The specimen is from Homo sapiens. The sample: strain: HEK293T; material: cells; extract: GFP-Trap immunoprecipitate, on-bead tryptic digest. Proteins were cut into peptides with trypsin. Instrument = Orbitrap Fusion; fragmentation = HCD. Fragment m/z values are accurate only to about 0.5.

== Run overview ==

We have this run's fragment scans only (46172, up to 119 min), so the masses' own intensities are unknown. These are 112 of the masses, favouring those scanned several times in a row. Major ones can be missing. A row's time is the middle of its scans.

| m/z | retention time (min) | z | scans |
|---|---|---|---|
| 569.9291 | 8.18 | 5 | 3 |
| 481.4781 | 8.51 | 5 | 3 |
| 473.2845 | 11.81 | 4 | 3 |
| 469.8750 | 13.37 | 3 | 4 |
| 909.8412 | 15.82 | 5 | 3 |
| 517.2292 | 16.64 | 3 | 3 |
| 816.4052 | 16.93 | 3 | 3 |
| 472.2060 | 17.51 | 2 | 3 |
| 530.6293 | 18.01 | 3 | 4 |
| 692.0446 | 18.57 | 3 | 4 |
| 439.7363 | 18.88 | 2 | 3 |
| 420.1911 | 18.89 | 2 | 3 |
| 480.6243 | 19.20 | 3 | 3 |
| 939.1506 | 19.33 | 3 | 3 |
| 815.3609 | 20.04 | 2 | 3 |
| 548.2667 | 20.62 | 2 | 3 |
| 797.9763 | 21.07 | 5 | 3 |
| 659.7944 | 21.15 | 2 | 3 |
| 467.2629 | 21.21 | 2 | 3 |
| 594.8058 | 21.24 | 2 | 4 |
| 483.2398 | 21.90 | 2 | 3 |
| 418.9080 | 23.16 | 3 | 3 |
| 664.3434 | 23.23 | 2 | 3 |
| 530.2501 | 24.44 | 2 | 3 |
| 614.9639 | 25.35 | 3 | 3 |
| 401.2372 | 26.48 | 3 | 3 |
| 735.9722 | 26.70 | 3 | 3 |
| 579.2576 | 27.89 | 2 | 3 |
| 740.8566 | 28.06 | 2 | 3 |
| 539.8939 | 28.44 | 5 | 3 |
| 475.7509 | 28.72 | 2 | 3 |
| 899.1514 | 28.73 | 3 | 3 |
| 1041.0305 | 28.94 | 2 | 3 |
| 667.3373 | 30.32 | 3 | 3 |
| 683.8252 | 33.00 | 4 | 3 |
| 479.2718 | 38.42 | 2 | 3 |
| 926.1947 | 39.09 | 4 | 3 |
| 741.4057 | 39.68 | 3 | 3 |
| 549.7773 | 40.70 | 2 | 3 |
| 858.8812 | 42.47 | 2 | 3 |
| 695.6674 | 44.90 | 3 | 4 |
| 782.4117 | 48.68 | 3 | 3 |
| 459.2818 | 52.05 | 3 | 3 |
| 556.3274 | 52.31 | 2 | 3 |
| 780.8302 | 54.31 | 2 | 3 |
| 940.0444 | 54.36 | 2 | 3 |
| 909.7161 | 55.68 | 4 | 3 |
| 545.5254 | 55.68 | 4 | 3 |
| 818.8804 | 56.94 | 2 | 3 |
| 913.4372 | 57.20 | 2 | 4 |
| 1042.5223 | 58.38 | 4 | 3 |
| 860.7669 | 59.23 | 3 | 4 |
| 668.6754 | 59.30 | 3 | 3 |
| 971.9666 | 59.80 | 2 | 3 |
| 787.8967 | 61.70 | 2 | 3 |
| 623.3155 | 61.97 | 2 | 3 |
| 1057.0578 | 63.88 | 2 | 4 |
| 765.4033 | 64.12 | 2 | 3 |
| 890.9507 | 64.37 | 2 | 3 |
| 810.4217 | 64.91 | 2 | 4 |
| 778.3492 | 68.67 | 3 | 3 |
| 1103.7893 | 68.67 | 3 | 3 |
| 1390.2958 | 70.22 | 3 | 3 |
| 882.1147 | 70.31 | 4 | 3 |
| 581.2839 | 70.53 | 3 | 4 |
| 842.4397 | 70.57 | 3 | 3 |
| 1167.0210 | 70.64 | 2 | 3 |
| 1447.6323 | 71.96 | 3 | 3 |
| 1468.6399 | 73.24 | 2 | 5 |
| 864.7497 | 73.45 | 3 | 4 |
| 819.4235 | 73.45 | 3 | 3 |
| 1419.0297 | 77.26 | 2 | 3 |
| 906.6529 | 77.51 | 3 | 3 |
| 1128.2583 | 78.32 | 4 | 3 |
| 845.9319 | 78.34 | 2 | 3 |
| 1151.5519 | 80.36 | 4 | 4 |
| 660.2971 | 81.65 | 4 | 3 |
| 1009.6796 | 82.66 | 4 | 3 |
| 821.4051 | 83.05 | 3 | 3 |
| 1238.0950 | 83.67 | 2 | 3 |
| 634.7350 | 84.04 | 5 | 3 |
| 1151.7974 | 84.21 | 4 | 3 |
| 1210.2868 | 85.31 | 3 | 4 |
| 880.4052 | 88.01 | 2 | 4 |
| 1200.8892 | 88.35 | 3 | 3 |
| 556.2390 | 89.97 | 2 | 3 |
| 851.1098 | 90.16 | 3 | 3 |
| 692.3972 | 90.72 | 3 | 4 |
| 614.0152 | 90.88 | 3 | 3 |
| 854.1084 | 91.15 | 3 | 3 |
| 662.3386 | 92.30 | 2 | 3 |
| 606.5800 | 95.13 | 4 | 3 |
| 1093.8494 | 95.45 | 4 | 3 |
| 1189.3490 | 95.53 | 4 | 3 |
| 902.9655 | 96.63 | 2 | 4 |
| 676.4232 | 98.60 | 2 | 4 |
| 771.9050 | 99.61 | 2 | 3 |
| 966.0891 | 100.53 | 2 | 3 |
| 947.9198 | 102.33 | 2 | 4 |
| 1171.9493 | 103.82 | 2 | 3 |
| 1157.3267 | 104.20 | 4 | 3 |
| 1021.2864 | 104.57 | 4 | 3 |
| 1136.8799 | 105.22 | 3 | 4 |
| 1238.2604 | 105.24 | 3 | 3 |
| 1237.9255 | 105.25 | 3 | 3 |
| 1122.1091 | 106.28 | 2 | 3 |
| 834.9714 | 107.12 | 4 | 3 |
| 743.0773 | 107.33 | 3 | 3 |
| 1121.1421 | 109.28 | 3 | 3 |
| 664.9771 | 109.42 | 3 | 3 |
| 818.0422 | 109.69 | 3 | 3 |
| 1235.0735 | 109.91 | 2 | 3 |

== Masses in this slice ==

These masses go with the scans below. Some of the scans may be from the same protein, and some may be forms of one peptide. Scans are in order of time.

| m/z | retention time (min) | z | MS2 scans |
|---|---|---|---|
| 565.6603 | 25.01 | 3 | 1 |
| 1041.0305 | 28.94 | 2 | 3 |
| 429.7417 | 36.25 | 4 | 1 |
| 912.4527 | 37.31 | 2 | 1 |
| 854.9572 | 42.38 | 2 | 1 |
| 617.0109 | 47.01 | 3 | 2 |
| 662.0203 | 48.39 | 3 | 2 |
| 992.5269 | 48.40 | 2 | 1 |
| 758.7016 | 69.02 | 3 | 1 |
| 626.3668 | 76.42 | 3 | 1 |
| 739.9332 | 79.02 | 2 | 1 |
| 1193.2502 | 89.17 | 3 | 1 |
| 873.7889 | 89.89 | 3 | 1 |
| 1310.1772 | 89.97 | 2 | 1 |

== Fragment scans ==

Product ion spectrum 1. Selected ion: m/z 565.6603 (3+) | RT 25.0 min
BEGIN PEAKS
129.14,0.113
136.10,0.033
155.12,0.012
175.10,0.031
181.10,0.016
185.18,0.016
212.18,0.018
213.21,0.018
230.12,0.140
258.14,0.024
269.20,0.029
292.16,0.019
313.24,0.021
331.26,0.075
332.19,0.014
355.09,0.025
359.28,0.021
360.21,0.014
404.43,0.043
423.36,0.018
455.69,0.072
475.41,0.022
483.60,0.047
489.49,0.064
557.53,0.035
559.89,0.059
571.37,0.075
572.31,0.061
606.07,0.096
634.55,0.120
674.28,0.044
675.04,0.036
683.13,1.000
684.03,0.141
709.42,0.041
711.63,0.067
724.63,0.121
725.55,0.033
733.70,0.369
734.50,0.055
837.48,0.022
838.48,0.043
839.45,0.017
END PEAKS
Ranked matches: {"TKTPGPGAQSALRALAR": "99%"}
Source protein: Small ribosomal subunit protein uS11 (RPS14, P62263)
Assigned peaks: 683.13 [y14++], 733.70 [y15++], 230.12 [b2], 724.63 [y15-H2O++], 634.55 [y13++], 606.07 [y12++], 331.26 [b3], 559.89 [p-H2O+++], 838.48 [b9], 557.53 [y11++], 175.10 [y1], 359.28 [y3], 313.24 [b3-H2O], 839.45 [b9 M+1]

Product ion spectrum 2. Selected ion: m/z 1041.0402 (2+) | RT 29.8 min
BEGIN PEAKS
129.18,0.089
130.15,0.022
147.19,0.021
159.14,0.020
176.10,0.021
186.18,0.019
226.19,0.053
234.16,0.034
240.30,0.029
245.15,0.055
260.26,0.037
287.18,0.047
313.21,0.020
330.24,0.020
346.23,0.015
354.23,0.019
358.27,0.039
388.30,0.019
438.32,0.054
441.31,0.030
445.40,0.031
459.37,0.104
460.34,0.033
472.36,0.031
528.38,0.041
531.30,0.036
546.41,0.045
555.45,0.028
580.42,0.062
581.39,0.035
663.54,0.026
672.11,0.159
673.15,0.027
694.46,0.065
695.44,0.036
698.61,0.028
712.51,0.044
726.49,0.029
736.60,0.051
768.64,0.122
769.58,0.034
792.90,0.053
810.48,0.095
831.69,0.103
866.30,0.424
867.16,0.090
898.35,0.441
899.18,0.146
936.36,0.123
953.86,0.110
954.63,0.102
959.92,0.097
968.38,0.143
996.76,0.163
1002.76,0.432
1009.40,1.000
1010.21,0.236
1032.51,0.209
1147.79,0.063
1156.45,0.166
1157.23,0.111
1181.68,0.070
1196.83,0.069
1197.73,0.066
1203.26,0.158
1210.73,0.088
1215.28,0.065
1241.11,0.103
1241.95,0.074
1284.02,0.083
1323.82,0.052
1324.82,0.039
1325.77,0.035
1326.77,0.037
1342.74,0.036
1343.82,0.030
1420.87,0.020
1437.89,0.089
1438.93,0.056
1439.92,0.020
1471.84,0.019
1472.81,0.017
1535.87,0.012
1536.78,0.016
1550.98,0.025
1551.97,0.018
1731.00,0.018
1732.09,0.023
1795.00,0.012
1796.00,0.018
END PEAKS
Ranked matches: {"TGQPM(ox)INLYTDRETGKLK": "99%"}
Source protein: RNA-binding protein FUS (FUS, P35637)
Assigned peaks: 898.35 [y15++], 968.38 [b17++], 768.64 [b13++], 831.69 [y7], 129.18 [y1-H2O], 1437.89 [y12], 1210.73 [y10], 1438.93 [y12 M+1], 1323.82 [y11], 287.18 [b3], 546.41 [y5], 528.38 [y5-H2O], 1324.82 [y11 M+1], 260.26 [y2], 531.30 [b5], 445.40 [y4], 1550.98 [y13], 147.19 [y1], 1420.87 [y12-NH3], 159.14 [b2], 388.30 [y3], 1551.97 [y13 M+1]

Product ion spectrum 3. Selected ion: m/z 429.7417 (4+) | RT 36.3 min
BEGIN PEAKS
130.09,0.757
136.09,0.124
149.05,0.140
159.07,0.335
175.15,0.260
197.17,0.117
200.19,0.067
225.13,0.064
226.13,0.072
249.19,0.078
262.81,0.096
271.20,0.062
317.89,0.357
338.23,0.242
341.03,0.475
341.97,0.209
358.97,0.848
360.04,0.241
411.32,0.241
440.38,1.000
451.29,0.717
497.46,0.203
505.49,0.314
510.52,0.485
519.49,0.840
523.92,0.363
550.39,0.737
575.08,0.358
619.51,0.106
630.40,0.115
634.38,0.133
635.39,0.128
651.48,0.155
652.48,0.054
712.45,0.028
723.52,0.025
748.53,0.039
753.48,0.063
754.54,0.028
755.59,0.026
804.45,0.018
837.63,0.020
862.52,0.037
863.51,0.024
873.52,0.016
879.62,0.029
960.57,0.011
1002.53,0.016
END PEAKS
Ranked matches: {"RNPRQINWTVLYR": "99%"}
Source protein: Large ribosomal subunit protein eL24 (RPL24, P83731)
Assigned peaks: 440.38 [b7++], 550.39 [y4], 451.29 [y3], 575.08 [b9-H2O++], 159.07 [W immonium], 175.15 [y1], 338.23 [y2], 651.48 [y5], 634.38 [b5-H2O or y5-NH3], 136.09 [Y immonium], 262.81 [b4++], 226.13 [y3++], 271.20 [b2], 748.53 [b6-NH3], 862.52 [b7-NH3], 879.62 [b7], 723.52 [y11++], 863.51 [b7-NH3 M+1], 837.63 [y6]

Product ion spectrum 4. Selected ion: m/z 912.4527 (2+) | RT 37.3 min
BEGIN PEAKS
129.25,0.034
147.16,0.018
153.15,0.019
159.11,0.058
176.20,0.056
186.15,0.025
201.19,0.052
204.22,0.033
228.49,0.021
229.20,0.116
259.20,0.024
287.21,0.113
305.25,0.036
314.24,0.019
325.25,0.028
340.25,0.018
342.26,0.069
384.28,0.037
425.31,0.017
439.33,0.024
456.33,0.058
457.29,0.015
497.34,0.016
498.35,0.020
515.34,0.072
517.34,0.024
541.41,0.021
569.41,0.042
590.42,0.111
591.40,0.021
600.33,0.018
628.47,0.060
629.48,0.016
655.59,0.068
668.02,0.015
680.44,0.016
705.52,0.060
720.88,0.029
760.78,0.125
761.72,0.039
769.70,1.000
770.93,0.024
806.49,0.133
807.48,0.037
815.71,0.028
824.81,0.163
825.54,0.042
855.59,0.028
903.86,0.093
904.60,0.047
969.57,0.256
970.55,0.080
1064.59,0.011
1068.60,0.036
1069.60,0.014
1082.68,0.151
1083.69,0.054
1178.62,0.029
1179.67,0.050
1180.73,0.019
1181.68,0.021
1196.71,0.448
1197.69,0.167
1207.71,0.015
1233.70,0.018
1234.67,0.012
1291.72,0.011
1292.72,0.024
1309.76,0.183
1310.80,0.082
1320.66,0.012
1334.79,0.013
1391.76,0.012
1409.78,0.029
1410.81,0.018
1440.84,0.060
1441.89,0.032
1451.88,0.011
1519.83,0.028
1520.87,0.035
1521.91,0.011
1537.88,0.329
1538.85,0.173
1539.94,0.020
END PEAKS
Relative to scan 2, this peptide measures about 257.17 Da lighter. Recurring here: scan 2's b2 and b3. Moved by the same mass, divided by the ion's charge: scan 2's y15++ to 769.70 (y13++ here).
Ranked matches: {"TGQPMINLYTDRETGK": "99%"}
Source protein: RNA-binding protein FUS (FUS, P35637)
Assigned peaks: 769.70 [y13++], 1196.71 [y10], 1537.88 [y13], 969.57 [y8], 1309.76 [y11], 1538.85 [y13 M+1], 1197.69 [y10 M+1], 824.81 [y14-H2O++], 1082.68 [y9], 806.49 [y7], 760.78 [y13-H2O++ or b13++], 287.21 [b3], 590.42 [y5], 903.86 [p-H2O++], 1310.80 [y11 M+1], 970.55 [y8 M+1], 515.34 [b5], 655.59 [y11++], 628.47 [b6], 705.52 [y6], 1440.84 [y12], 159.11 [b2], 1083.69 [y9 M+1], 1179.67 [y10-NH3], 807.48 [y7 M+1], 384.28 [b4], 305.25 [y3], 1520.87 [y13-NH3], 129.25 [y1-H2O], 204.22 [y2], 1441.89 [y12 M+1], 720.88 [y12++], 1178.62 [y10-H2O], 855.59 [b8], 186.15 [y2-H2O], 259.20 [a3], 1292.72 [y11-NH3], 591.40 [y5 M+1], 498.35 [b5-NH3], 1180.73 [y10-NH3 M+1], 629.48 [b6 M+1], 497.34 [b5-H2O], 1064.59 [y9-H2O], 1291.72 [y11-H2O], 1521.91 [y13-NH3 M+1]

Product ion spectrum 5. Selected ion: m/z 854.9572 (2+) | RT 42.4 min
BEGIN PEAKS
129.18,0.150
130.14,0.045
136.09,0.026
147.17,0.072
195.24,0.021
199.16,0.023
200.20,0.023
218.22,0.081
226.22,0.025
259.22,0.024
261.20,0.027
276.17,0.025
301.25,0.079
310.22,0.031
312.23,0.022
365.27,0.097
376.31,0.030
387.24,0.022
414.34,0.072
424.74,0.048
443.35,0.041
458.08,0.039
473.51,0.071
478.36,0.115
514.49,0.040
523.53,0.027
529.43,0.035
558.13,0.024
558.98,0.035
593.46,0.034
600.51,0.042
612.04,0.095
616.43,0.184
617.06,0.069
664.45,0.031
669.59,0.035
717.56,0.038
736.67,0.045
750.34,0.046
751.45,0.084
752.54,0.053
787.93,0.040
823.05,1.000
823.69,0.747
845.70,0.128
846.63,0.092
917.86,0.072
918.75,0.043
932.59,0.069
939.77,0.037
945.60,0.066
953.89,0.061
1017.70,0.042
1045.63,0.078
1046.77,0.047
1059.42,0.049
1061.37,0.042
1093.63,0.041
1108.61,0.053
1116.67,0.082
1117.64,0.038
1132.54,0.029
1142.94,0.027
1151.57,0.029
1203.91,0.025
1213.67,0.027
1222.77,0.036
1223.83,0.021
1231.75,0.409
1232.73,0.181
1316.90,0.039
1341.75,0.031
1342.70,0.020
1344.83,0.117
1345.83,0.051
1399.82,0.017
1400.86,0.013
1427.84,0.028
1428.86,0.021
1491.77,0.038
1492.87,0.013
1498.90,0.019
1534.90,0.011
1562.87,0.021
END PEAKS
Ranked matches: {"FQRAITGASLADIM(ox)AK": "99%"}
Source protein: Large ribosomal subunit protein eL24 (RPL24, P83731)
Assigned peaks: 1231.75 [b12], 616.43 [b5], 1232.73 [b12 M+1], 129.18 [y1-H2O], 1344.83 [b13], 478.36 [y4], 365.27 [y3], 1116.67 [b11], 218.22 [y2], 1045.63 [b10], 147.17 [y1], 414.34 [b3-H2O], 932.59 [b9], 1345.83 [b13 M+1], 1046.77 [b10 M+1], 1017.70 [a10], 1093.63 [y11], 1117.64 [b11 M+1], 1491.77 [b14], 593.46 [y5], 664.45 [y6], 1213.67 [b12-H2O], 276.17 [b2], 259.22 [b2-NH3], 200.20 [y2-H2O], 1562.87 [b15], 1492.87 [b14 M+1], 1534.90 [a15]

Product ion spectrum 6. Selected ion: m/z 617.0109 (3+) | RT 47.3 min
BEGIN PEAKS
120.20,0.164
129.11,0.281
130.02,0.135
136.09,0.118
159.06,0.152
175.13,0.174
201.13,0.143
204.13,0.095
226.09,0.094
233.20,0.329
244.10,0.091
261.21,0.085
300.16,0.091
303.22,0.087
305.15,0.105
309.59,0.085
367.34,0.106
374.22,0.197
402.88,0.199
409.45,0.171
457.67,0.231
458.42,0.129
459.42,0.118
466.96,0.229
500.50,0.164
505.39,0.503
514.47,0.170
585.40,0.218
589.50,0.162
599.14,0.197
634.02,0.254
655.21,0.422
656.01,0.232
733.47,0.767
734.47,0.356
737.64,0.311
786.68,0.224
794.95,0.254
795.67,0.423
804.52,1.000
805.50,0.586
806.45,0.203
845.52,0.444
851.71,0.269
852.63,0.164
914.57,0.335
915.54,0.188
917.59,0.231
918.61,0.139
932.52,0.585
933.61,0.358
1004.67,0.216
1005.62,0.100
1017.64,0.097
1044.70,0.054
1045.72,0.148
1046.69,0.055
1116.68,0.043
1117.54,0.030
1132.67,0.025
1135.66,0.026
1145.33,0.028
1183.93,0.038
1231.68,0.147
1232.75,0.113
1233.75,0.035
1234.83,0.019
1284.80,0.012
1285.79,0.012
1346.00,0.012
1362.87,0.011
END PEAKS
Relative to scan 5, this peptide measures about 140.11 Da heavier. The peaks in common include that scan's b9, b10, b11 and b12. Shifted by that mass: that scan's y3 to 505.39 (y4 here), y5 to 733.47 (y6 here), y6 to 804.52 (y7 here), y11 to 1233.75 (y12 here).
Ranked matches: {"FQRAITGASLADIMAKR": "99%"}
Source protein: Large ribosomal subunit protein eL24 (RPL24, P83731)
Assigned peaks: 804.52 [y7], 733.47 [y6], 805.50 [y7 M+1], 932.52 [b9], 505.39 [y4], 845.52 [b8], 933.61 [b9 M+1], 734.47 [y6 M+1], 914.57 [b9-H2O], 851.71 [y16++], 917.59 [y8], 466.96 [b9++], 1004.67 [y9], 402.88 [y7++], 374.22 [y3], 915.54 [b9-H2O M+1], 175.13 [y1], 514.47 [b10-H2O++], 120.20 [F immonium], 1045.72 [b10], 1231.68 [b12], 918.61 [y8 M+1], 1232.75 [b12 M+1], 367.34 [y6++], 1005.62 [y9 M+1], 303.22 [y2], 1046.69 [b10 M+1], 1116.68 [b11], 1233.75 [y12], 1117.54 [b11 M+1], 1132.67 [y11], 1234.83 [y12 M+1]

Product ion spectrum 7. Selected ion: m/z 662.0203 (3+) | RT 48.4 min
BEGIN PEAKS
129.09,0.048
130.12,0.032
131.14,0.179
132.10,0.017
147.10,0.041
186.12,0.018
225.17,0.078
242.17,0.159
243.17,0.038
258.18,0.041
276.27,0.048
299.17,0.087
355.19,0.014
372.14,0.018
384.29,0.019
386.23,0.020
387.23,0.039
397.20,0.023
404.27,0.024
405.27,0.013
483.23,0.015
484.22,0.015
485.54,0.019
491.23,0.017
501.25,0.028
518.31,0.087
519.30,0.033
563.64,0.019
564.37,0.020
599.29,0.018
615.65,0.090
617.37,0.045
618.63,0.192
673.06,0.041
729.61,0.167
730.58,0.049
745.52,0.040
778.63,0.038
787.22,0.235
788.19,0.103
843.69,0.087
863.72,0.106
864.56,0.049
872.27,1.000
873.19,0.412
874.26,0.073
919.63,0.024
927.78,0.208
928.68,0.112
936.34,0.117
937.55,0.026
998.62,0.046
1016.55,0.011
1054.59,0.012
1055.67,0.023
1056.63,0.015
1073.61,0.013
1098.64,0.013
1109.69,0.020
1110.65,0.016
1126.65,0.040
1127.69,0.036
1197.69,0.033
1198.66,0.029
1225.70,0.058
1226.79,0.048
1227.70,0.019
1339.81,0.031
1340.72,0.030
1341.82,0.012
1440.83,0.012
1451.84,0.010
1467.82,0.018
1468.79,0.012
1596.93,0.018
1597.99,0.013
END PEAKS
Ranked matches: {"LQGIDLDRTVQQVNQEK": "99%"}
Source protein: DNA repair protein RAD50 (RAD50, Q92878)
Assigned peaks: 872.27 [y15++], 787.22 [y13++], 927.78 [y16-NH3++], 618.63 [y16-H2O+++ or y16-NH3+++], 729.61 [y12++], 242.17 [b2], 936.34 [y16++], 863.72 [y15-NH3++], 615.65 [y10++], 843.69 [y14++], 518.31 [y4], 299.17 [b3], 225.17 [b2-NH3], 129.09 [y1-H2O], 276.27 [y2], 617.37 [y5], 673.06 [y11++], 258.18 [y2-H2O], 147.10 [y1], 745.52 [y6], 387.23 [y3-NH3], 519.30 [y4 M+1], 501.25 [y4-NH3], 404.27 [y3], 919.63 [b16++], 1073.61 [y9]

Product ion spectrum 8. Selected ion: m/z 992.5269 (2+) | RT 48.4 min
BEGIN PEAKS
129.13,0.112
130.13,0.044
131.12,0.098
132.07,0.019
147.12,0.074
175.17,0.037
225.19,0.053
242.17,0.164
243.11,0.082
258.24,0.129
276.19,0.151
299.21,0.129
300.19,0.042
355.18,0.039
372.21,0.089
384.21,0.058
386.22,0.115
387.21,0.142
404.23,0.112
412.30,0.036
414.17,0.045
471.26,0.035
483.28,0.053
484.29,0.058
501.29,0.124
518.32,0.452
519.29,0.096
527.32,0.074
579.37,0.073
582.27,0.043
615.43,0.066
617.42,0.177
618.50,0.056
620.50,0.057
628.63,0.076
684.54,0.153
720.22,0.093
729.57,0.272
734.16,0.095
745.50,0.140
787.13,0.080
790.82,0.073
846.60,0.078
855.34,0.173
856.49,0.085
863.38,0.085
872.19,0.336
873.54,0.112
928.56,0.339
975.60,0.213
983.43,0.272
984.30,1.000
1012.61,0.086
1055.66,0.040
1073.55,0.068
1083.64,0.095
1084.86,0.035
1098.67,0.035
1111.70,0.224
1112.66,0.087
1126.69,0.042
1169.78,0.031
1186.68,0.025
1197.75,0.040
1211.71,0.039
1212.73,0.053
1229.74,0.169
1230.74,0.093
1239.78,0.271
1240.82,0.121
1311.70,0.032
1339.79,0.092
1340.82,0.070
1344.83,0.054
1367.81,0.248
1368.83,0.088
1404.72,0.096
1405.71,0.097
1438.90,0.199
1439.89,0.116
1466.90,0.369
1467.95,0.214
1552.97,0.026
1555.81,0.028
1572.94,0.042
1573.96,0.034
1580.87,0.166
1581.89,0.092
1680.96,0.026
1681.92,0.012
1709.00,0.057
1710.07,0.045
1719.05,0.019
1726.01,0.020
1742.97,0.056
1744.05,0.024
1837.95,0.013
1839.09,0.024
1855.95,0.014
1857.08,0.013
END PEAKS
The same neutral mass as scan 7, in a different charge state and at about the same time. Shared peaks include scan 7's y4, y5, y6, y9, y10++, y12++, y13++ and y15++.
Ranked matches: {"LQGIDLDRTVQQVNQEK": "99%"}
Source protein: DNA repair protein RAD50 (RAD50, Q92878)
Assigned peaks: 518.32 [y4], 1466.90 [b13], 872.19 [y15++], 729.57 [y12++], 983.43 [p-H2O++], 1239.78 [b11], 1367.81 [b12], 1111.70 [b10], 1467.95 [b13 M+1], 1438.90 [a13], 617.42 [y5], 1229.74 [y10], 1580.87 [b14], 242.17 [b2], 684.54 [b12++], 276.19 [y2], 387.21 [y3-NH3], 745.50 [y6], 258.24 [y2-H2O], 299.21 [b3], 501.29 [y4-NH3], 1240.82 [b11 M+1], 386.22 [y3-H2O], 873.54 [y7], 129.13 [y1-H2O], 404.23 [y3], 519.29 [y4 M+1], 734.16 [b13++], 1230.74 [y10 M+1], 1339.79 [a12], 1581.89 [b14 M+1], 1368.83 [b12 M+1], 1112.66 [b10 M+1], 1012.61 [b9], 787.13 [y13++], 527.32 [b5], 147.12 [y1], 1073.55 [y9], 615.43 [y10++], 620.50 [b11++], 1709.00 [b15], 1742.97 [y15], 618.50 [y5 M+1], 1344.83 [y11], 225.19 [b2-NH3], 1212.73 [y10-NH3], 1710.07 [b15 M+1], 1572.94 [y13], 1055.66 [y9-H2O], 412.30 [b4], 1573.96 [y13 M+1], 1555.81 [y13-NH3], 1680.96 [a15], 1552.97 [a14], 1744.05 [y15 M+1], 1726.01 [y15-NH3], 1837.95 [b16]

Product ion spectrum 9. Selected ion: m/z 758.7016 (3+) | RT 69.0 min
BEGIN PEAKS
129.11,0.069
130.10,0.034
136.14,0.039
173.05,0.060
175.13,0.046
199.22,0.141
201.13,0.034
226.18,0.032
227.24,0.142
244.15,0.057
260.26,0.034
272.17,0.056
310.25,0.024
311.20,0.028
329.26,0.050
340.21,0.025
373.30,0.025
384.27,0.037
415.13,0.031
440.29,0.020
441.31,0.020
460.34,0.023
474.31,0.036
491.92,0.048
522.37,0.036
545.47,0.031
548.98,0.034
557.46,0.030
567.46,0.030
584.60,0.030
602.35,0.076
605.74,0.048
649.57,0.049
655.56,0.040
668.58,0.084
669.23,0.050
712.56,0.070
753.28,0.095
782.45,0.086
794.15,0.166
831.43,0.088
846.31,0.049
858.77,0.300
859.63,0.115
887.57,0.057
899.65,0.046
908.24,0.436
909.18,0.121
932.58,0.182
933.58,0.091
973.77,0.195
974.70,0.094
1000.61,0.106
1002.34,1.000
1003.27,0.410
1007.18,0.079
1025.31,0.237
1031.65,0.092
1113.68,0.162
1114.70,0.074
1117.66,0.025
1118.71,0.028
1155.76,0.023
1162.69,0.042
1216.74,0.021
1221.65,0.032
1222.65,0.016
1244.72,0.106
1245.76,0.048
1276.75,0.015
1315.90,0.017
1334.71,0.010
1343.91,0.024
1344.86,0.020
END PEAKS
Ranked matches: {"DGVGMVEYLRKEDMEYALR": "99%"}
Source protein: Serine/arginine-rich splicing factor 9 (SRSF9, Q13242)
Assigned peaks: 1002.34 [y16++], 908.24 [y14++], 858.77 [y13++], 973.77 [y15++], 794.15 [y12++], 782.45 [y6], 668.58 [y16+++], 712.56 [y11++], 173.05 [b2], 244.15 [a3], 272.17 [b3], 329.26 [b4], 175.13 [y1], 136.14 [Y immonium], 522.37 [y4], 311.20 [b4-H2O]

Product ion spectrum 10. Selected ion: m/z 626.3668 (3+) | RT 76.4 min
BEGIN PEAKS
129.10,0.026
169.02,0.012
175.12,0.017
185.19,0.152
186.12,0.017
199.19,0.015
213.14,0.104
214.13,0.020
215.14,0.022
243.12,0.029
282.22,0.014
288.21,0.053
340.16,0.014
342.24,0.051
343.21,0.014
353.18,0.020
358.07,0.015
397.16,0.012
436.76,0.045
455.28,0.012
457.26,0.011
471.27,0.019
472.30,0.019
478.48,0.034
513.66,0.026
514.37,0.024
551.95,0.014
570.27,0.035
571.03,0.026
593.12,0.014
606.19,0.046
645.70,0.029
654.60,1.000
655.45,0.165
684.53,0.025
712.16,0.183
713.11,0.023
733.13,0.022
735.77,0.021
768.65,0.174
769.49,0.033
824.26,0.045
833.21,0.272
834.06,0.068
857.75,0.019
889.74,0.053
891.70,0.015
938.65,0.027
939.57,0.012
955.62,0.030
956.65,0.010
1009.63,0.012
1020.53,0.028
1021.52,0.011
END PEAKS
Ranked matches: {"VLELDPALAPVVSRELR": "99%"}
Source protein: AH receptor-interacting protein (AIP, O00170)
Assigned peaks: 654.60 [y12++], 833.21 [y15++], 712.16 [y13++], 768.65 [y14++], 185.19 [a2], 213.14 [b2], 288.21 [y2], 889.74 [y16++], 342.24 [b3], 478.48 [y8++], 955.62 [y8], 513.66 [y9++], 956.65 [y8 M+1]

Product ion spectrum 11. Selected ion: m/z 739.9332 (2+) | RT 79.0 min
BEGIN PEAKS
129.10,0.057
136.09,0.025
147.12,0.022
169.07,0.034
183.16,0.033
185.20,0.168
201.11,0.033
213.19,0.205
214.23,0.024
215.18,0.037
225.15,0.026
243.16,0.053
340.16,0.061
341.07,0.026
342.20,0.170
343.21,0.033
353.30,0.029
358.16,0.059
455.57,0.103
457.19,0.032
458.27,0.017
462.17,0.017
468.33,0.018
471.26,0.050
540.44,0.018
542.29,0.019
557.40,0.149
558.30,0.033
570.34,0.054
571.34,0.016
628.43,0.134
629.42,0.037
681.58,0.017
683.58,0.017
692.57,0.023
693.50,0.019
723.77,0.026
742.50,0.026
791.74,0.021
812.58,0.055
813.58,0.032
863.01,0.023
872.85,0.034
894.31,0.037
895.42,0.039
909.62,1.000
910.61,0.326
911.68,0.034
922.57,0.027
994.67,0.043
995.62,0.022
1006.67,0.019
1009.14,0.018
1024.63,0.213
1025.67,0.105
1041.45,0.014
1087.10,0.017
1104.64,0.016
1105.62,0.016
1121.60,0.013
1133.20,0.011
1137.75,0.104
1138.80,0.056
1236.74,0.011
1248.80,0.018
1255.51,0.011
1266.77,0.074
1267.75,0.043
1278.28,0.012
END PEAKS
Compared with scan 10, this peptide measures about 398.23 Da lighter. Shared peaks include scan 10's b2 and b3. Shifted by that mass, divided by the ion's charge: scan 10's y8 to 557.40 (y5 here), y12++ to 455.57 (y9++ here).
Ranked matches: {"VLELDPALAPVVSR": "99%"}
Source protein: AH receptor-interacting protein (AIP, O00170)
Assigned peaks: 909.62 [y9], 910.61 [y9 M+1], 1024.63 [y10], 213.19 [b2], 342.20 [b3], 185.20 [a2], 557.40 [y5], 628.43 [y6], 1025.67 [y10 M+1], 1137.75 [y11], 455.57 [y9++], 1266.77 [y12], 1138.80 [y11 M+1], 812.58 [y8], 570.34 [b5], 1267.75 [y12 M+1], 629.42 [y6 M+1], 558.30 [y5 M+1], 813.58 [y8 M+1], 922.57 [b9], 1006.67 [y10-H2O], 1248.80 [y12-H2O], 571.34 [b5 M+1]

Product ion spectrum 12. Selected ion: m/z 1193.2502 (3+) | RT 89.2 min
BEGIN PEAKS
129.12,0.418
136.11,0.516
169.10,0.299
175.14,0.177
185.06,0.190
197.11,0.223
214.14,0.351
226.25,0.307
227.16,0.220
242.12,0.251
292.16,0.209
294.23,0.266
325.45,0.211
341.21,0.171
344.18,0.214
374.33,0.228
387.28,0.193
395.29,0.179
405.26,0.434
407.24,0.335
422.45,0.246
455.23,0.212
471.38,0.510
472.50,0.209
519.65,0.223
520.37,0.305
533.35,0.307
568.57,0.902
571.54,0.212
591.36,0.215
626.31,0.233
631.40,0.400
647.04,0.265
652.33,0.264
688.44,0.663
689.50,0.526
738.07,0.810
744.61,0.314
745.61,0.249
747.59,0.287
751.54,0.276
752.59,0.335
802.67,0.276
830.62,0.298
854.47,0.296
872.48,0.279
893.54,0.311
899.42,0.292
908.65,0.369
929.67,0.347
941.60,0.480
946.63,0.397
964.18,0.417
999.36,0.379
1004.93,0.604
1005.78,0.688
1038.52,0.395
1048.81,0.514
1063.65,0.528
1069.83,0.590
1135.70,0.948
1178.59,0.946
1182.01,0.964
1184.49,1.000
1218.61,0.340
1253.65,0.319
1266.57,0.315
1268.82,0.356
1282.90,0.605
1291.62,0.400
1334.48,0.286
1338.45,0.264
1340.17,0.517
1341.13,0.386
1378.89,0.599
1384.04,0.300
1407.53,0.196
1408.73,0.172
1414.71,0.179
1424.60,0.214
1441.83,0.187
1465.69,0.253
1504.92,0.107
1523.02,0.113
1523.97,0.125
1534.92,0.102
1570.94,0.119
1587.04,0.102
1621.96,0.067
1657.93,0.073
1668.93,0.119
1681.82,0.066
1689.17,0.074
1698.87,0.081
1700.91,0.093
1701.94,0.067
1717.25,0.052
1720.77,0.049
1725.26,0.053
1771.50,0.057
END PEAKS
Ranked matches: {"QLYQDYSDVQAQEPNVKETYDSSSLPALLFK selected as M+1": "80%", "something else": "20%"}
Source protein: Centromere protein U (CENPU, Q71F23), if the peptide is right
Assigned peaks: 688.44 [y6], 1282.90 [y23++], 1004.93 [y18++], 1069.83 [y19++], 1340.17 [y24++], 136.11 [Y immonium], 405.26 [b3], 129.12 [y1-H2O], 214.14 [a2], 407.24 [y3], 533.35 [b4], 520.37 [y4], 1384.04 [y25++], 899.42 [y16++], 294.23 [y2], 1465.69 [y26++], 242.12 [b2], 591.36 [y5], 387.28 [b3-H2O], 1441.83 [y13], 1570.94 [y14], 1523.02 [y27++], 1587.04 [y28++], 1698.87 [y15], 1681.82 [y15-NH3], 1725.26 [y30++]

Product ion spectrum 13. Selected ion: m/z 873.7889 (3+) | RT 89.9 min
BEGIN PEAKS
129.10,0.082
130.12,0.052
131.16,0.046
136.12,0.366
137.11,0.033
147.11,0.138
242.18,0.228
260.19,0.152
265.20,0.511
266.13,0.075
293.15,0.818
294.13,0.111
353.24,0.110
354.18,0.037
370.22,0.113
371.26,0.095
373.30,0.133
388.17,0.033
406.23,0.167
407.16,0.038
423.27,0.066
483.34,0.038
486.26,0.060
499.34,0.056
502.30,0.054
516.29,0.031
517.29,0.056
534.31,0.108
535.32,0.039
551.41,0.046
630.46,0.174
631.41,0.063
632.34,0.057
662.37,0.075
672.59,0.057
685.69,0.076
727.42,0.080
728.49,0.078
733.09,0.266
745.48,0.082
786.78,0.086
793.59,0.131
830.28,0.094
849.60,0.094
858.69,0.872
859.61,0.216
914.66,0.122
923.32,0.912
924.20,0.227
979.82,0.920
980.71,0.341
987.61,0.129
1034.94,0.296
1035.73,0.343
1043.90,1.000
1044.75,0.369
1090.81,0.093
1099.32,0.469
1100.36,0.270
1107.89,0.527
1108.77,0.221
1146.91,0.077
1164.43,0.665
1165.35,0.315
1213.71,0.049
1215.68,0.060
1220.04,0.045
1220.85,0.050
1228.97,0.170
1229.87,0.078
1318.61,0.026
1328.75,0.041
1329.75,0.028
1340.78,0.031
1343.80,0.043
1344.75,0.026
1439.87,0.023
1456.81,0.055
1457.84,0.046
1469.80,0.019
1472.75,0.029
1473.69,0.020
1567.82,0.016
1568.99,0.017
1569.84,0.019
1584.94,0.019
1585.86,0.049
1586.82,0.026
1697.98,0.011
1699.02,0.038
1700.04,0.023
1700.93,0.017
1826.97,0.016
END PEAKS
Ranked matches: {"YELQQLEGSSDRILELDQELIK": "99%"}
Source protein: DNA repair protein RAD50 (RAD50, Q92878)
Assigned peaks: 1043.90 [y18++], 979.82 [y17++], 923.32 [y16++], 858.69 [y15++], 293.15 [b2], 1164.43 [y20++], 1107.89 [y19++], 265.20 [a2], 136.12 [Y immonium], 733.09 [y19-H2O+++ or y19-NH3+++], 242.18 [y2-H2O], 630.46 [y5], 1228.97 [y21++], 406.23 [b3], 260.19 [y2], 147.11 [y1], 373.30 [y3], 987.61 [y8], 534.31 [b4], 830.28 [y14++], 849.60 [y15-H2O++], 786.78 [y13++], 745.48 [y6], 129.10 [y1-H2O], 727.42 [y6-H2O], 685.69 [y11++], 662.37 [b5], 631.41 [y5 M+1], 517.29 [b4-NH3], 502.30 [y4], 1213.71 [y10], 535.32 [b4 M+1], 407.16 [b3 M+1], 388.17 [b3-H2O], 516.29 [b4-H2O]

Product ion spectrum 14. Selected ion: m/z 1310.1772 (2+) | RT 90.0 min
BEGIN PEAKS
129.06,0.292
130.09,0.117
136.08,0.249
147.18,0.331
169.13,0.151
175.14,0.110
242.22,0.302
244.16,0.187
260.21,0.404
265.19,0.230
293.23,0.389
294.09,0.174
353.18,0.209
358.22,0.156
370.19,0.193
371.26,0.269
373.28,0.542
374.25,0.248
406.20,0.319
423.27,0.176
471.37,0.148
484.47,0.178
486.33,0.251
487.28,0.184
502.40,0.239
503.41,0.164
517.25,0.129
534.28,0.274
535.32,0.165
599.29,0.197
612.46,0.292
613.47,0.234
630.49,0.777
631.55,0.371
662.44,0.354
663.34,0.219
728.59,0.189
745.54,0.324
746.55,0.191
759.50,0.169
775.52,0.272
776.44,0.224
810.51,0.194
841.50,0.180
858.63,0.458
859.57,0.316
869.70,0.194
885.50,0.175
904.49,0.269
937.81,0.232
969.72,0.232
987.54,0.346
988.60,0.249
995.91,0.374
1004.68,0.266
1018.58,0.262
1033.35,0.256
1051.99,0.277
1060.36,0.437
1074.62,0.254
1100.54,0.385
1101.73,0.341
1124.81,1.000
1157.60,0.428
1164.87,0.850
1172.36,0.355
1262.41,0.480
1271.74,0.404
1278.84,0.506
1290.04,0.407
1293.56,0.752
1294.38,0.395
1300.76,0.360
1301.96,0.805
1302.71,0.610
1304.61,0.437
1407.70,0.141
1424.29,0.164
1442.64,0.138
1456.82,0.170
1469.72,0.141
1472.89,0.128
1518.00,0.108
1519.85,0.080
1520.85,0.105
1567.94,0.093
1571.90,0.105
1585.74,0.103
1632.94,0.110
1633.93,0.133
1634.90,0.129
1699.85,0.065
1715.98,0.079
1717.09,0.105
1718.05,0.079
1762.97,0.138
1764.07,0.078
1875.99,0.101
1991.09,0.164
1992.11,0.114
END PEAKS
The same neutral mass as scan 13, at another charge and at about the same time. The peaks in common include scan 13's b5, y1, y2, y3, y4, y5, y6 and y8.
Ranked matches: {"YELQQLEGSSDRILELDQELIK": "99%"}
Source protein: DNA repair protein RAD50 (RAD50, Q92878)
Assigned peaks: 630.49 [y5], 373.28 [y3], 858.63 [y7], 260.21 [y2], 293.23 [b2], 1100.54 [y9], 631.55 [y5 M+1], 1300.76 [p-H2O++], 662.44 [b5], 987.54 [y8], 147.18 [y1], 745.54 [y6], 406.20 [b3], 859.57 [y7 M+1], 242.22 [y2-H2O], 129.06 [y1-H2O], 612.46 [y5-H2O], 534.28 [b4], 775.52 [b6], 904.49 [b7], 988.60 [y8 M+1], 502.40 [y4], 265.19 [a2], 746.55 [y6 M+1], 841.50 [y7-NH3], 1633.93 [b14 M+1], 517.25 [b4-NH3], 1632.94 [b14], 1571.90 [y13], 1717.09 [y15 M+1], 1519.85 [b13], 1715.98 [y15]

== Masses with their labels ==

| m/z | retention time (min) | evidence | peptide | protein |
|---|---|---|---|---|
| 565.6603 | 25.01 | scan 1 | TKTPGPGAQSALRALAR | RPS14 |
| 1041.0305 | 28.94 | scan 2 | TGQPM(ox)INLYTDRETGKLK | FUS |
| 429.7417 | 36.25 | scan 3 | RNPRQINWTVLYR | RPL24 |
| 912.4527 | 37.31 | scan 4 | TGQPMINLYTDRETGK | FUS |
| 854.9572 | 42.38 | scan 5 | FQRAITGASLADIM(ox)AK | RPL24 |
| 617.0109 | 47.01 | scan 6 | FQRAITGASLADIMAKR | RPL24 |
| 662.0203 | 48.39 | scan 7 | LQGIDLDRTVQQVNQEK | RAD50 |
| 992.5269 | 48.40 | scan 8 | LQGIDLDRTVQQVNQEK | RAD50 |
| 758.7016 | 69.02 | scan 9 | DGVGMVEYLRKEDMEYALR | SRSF9 |
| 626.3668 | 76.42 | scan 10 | VLELDPALAPVVSRELR | AIP |
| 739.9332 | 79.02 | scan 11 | VLELDPALAPVVSR | AIP |
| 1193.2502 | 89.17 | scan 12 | QLYQDYSDVQAQEPNVKETYDSSSLPALLFK selected as M+1 (uncertain) | CENPU, if the peptide is right |
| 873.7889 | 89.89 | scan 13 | YELQQLEGSSDRILELDQELIK | RAD50 |
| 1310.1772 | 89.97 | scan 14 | YELQQLEGSSDRILELDQELIK | RAD50 |

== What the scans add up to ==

- Scans 2 and 4: 2 peptides of RNA-binding protein FUS (FUS, P35637). These scans cover residues 317-334 of its 526 residues.
- Scans 3, 5 and 6: 3 peptides of Large ribosomal subunit protein eL24 (RPL24, P83731). These scans cover residues 44-56 and 78-94 of its 157 residues.
- Scans 7, 8, 13 and 14: 2 peptides of DNA repair protein RAD50 (RAD50, Q92878). These scans cover residues 462-483 and 816-832 of its 1312 residues.
- Scans 10 and 11: 2 peptides of AH receptor-interacting protein (AIP, O00170). These scans cover residues 291-307 of its 330 residues.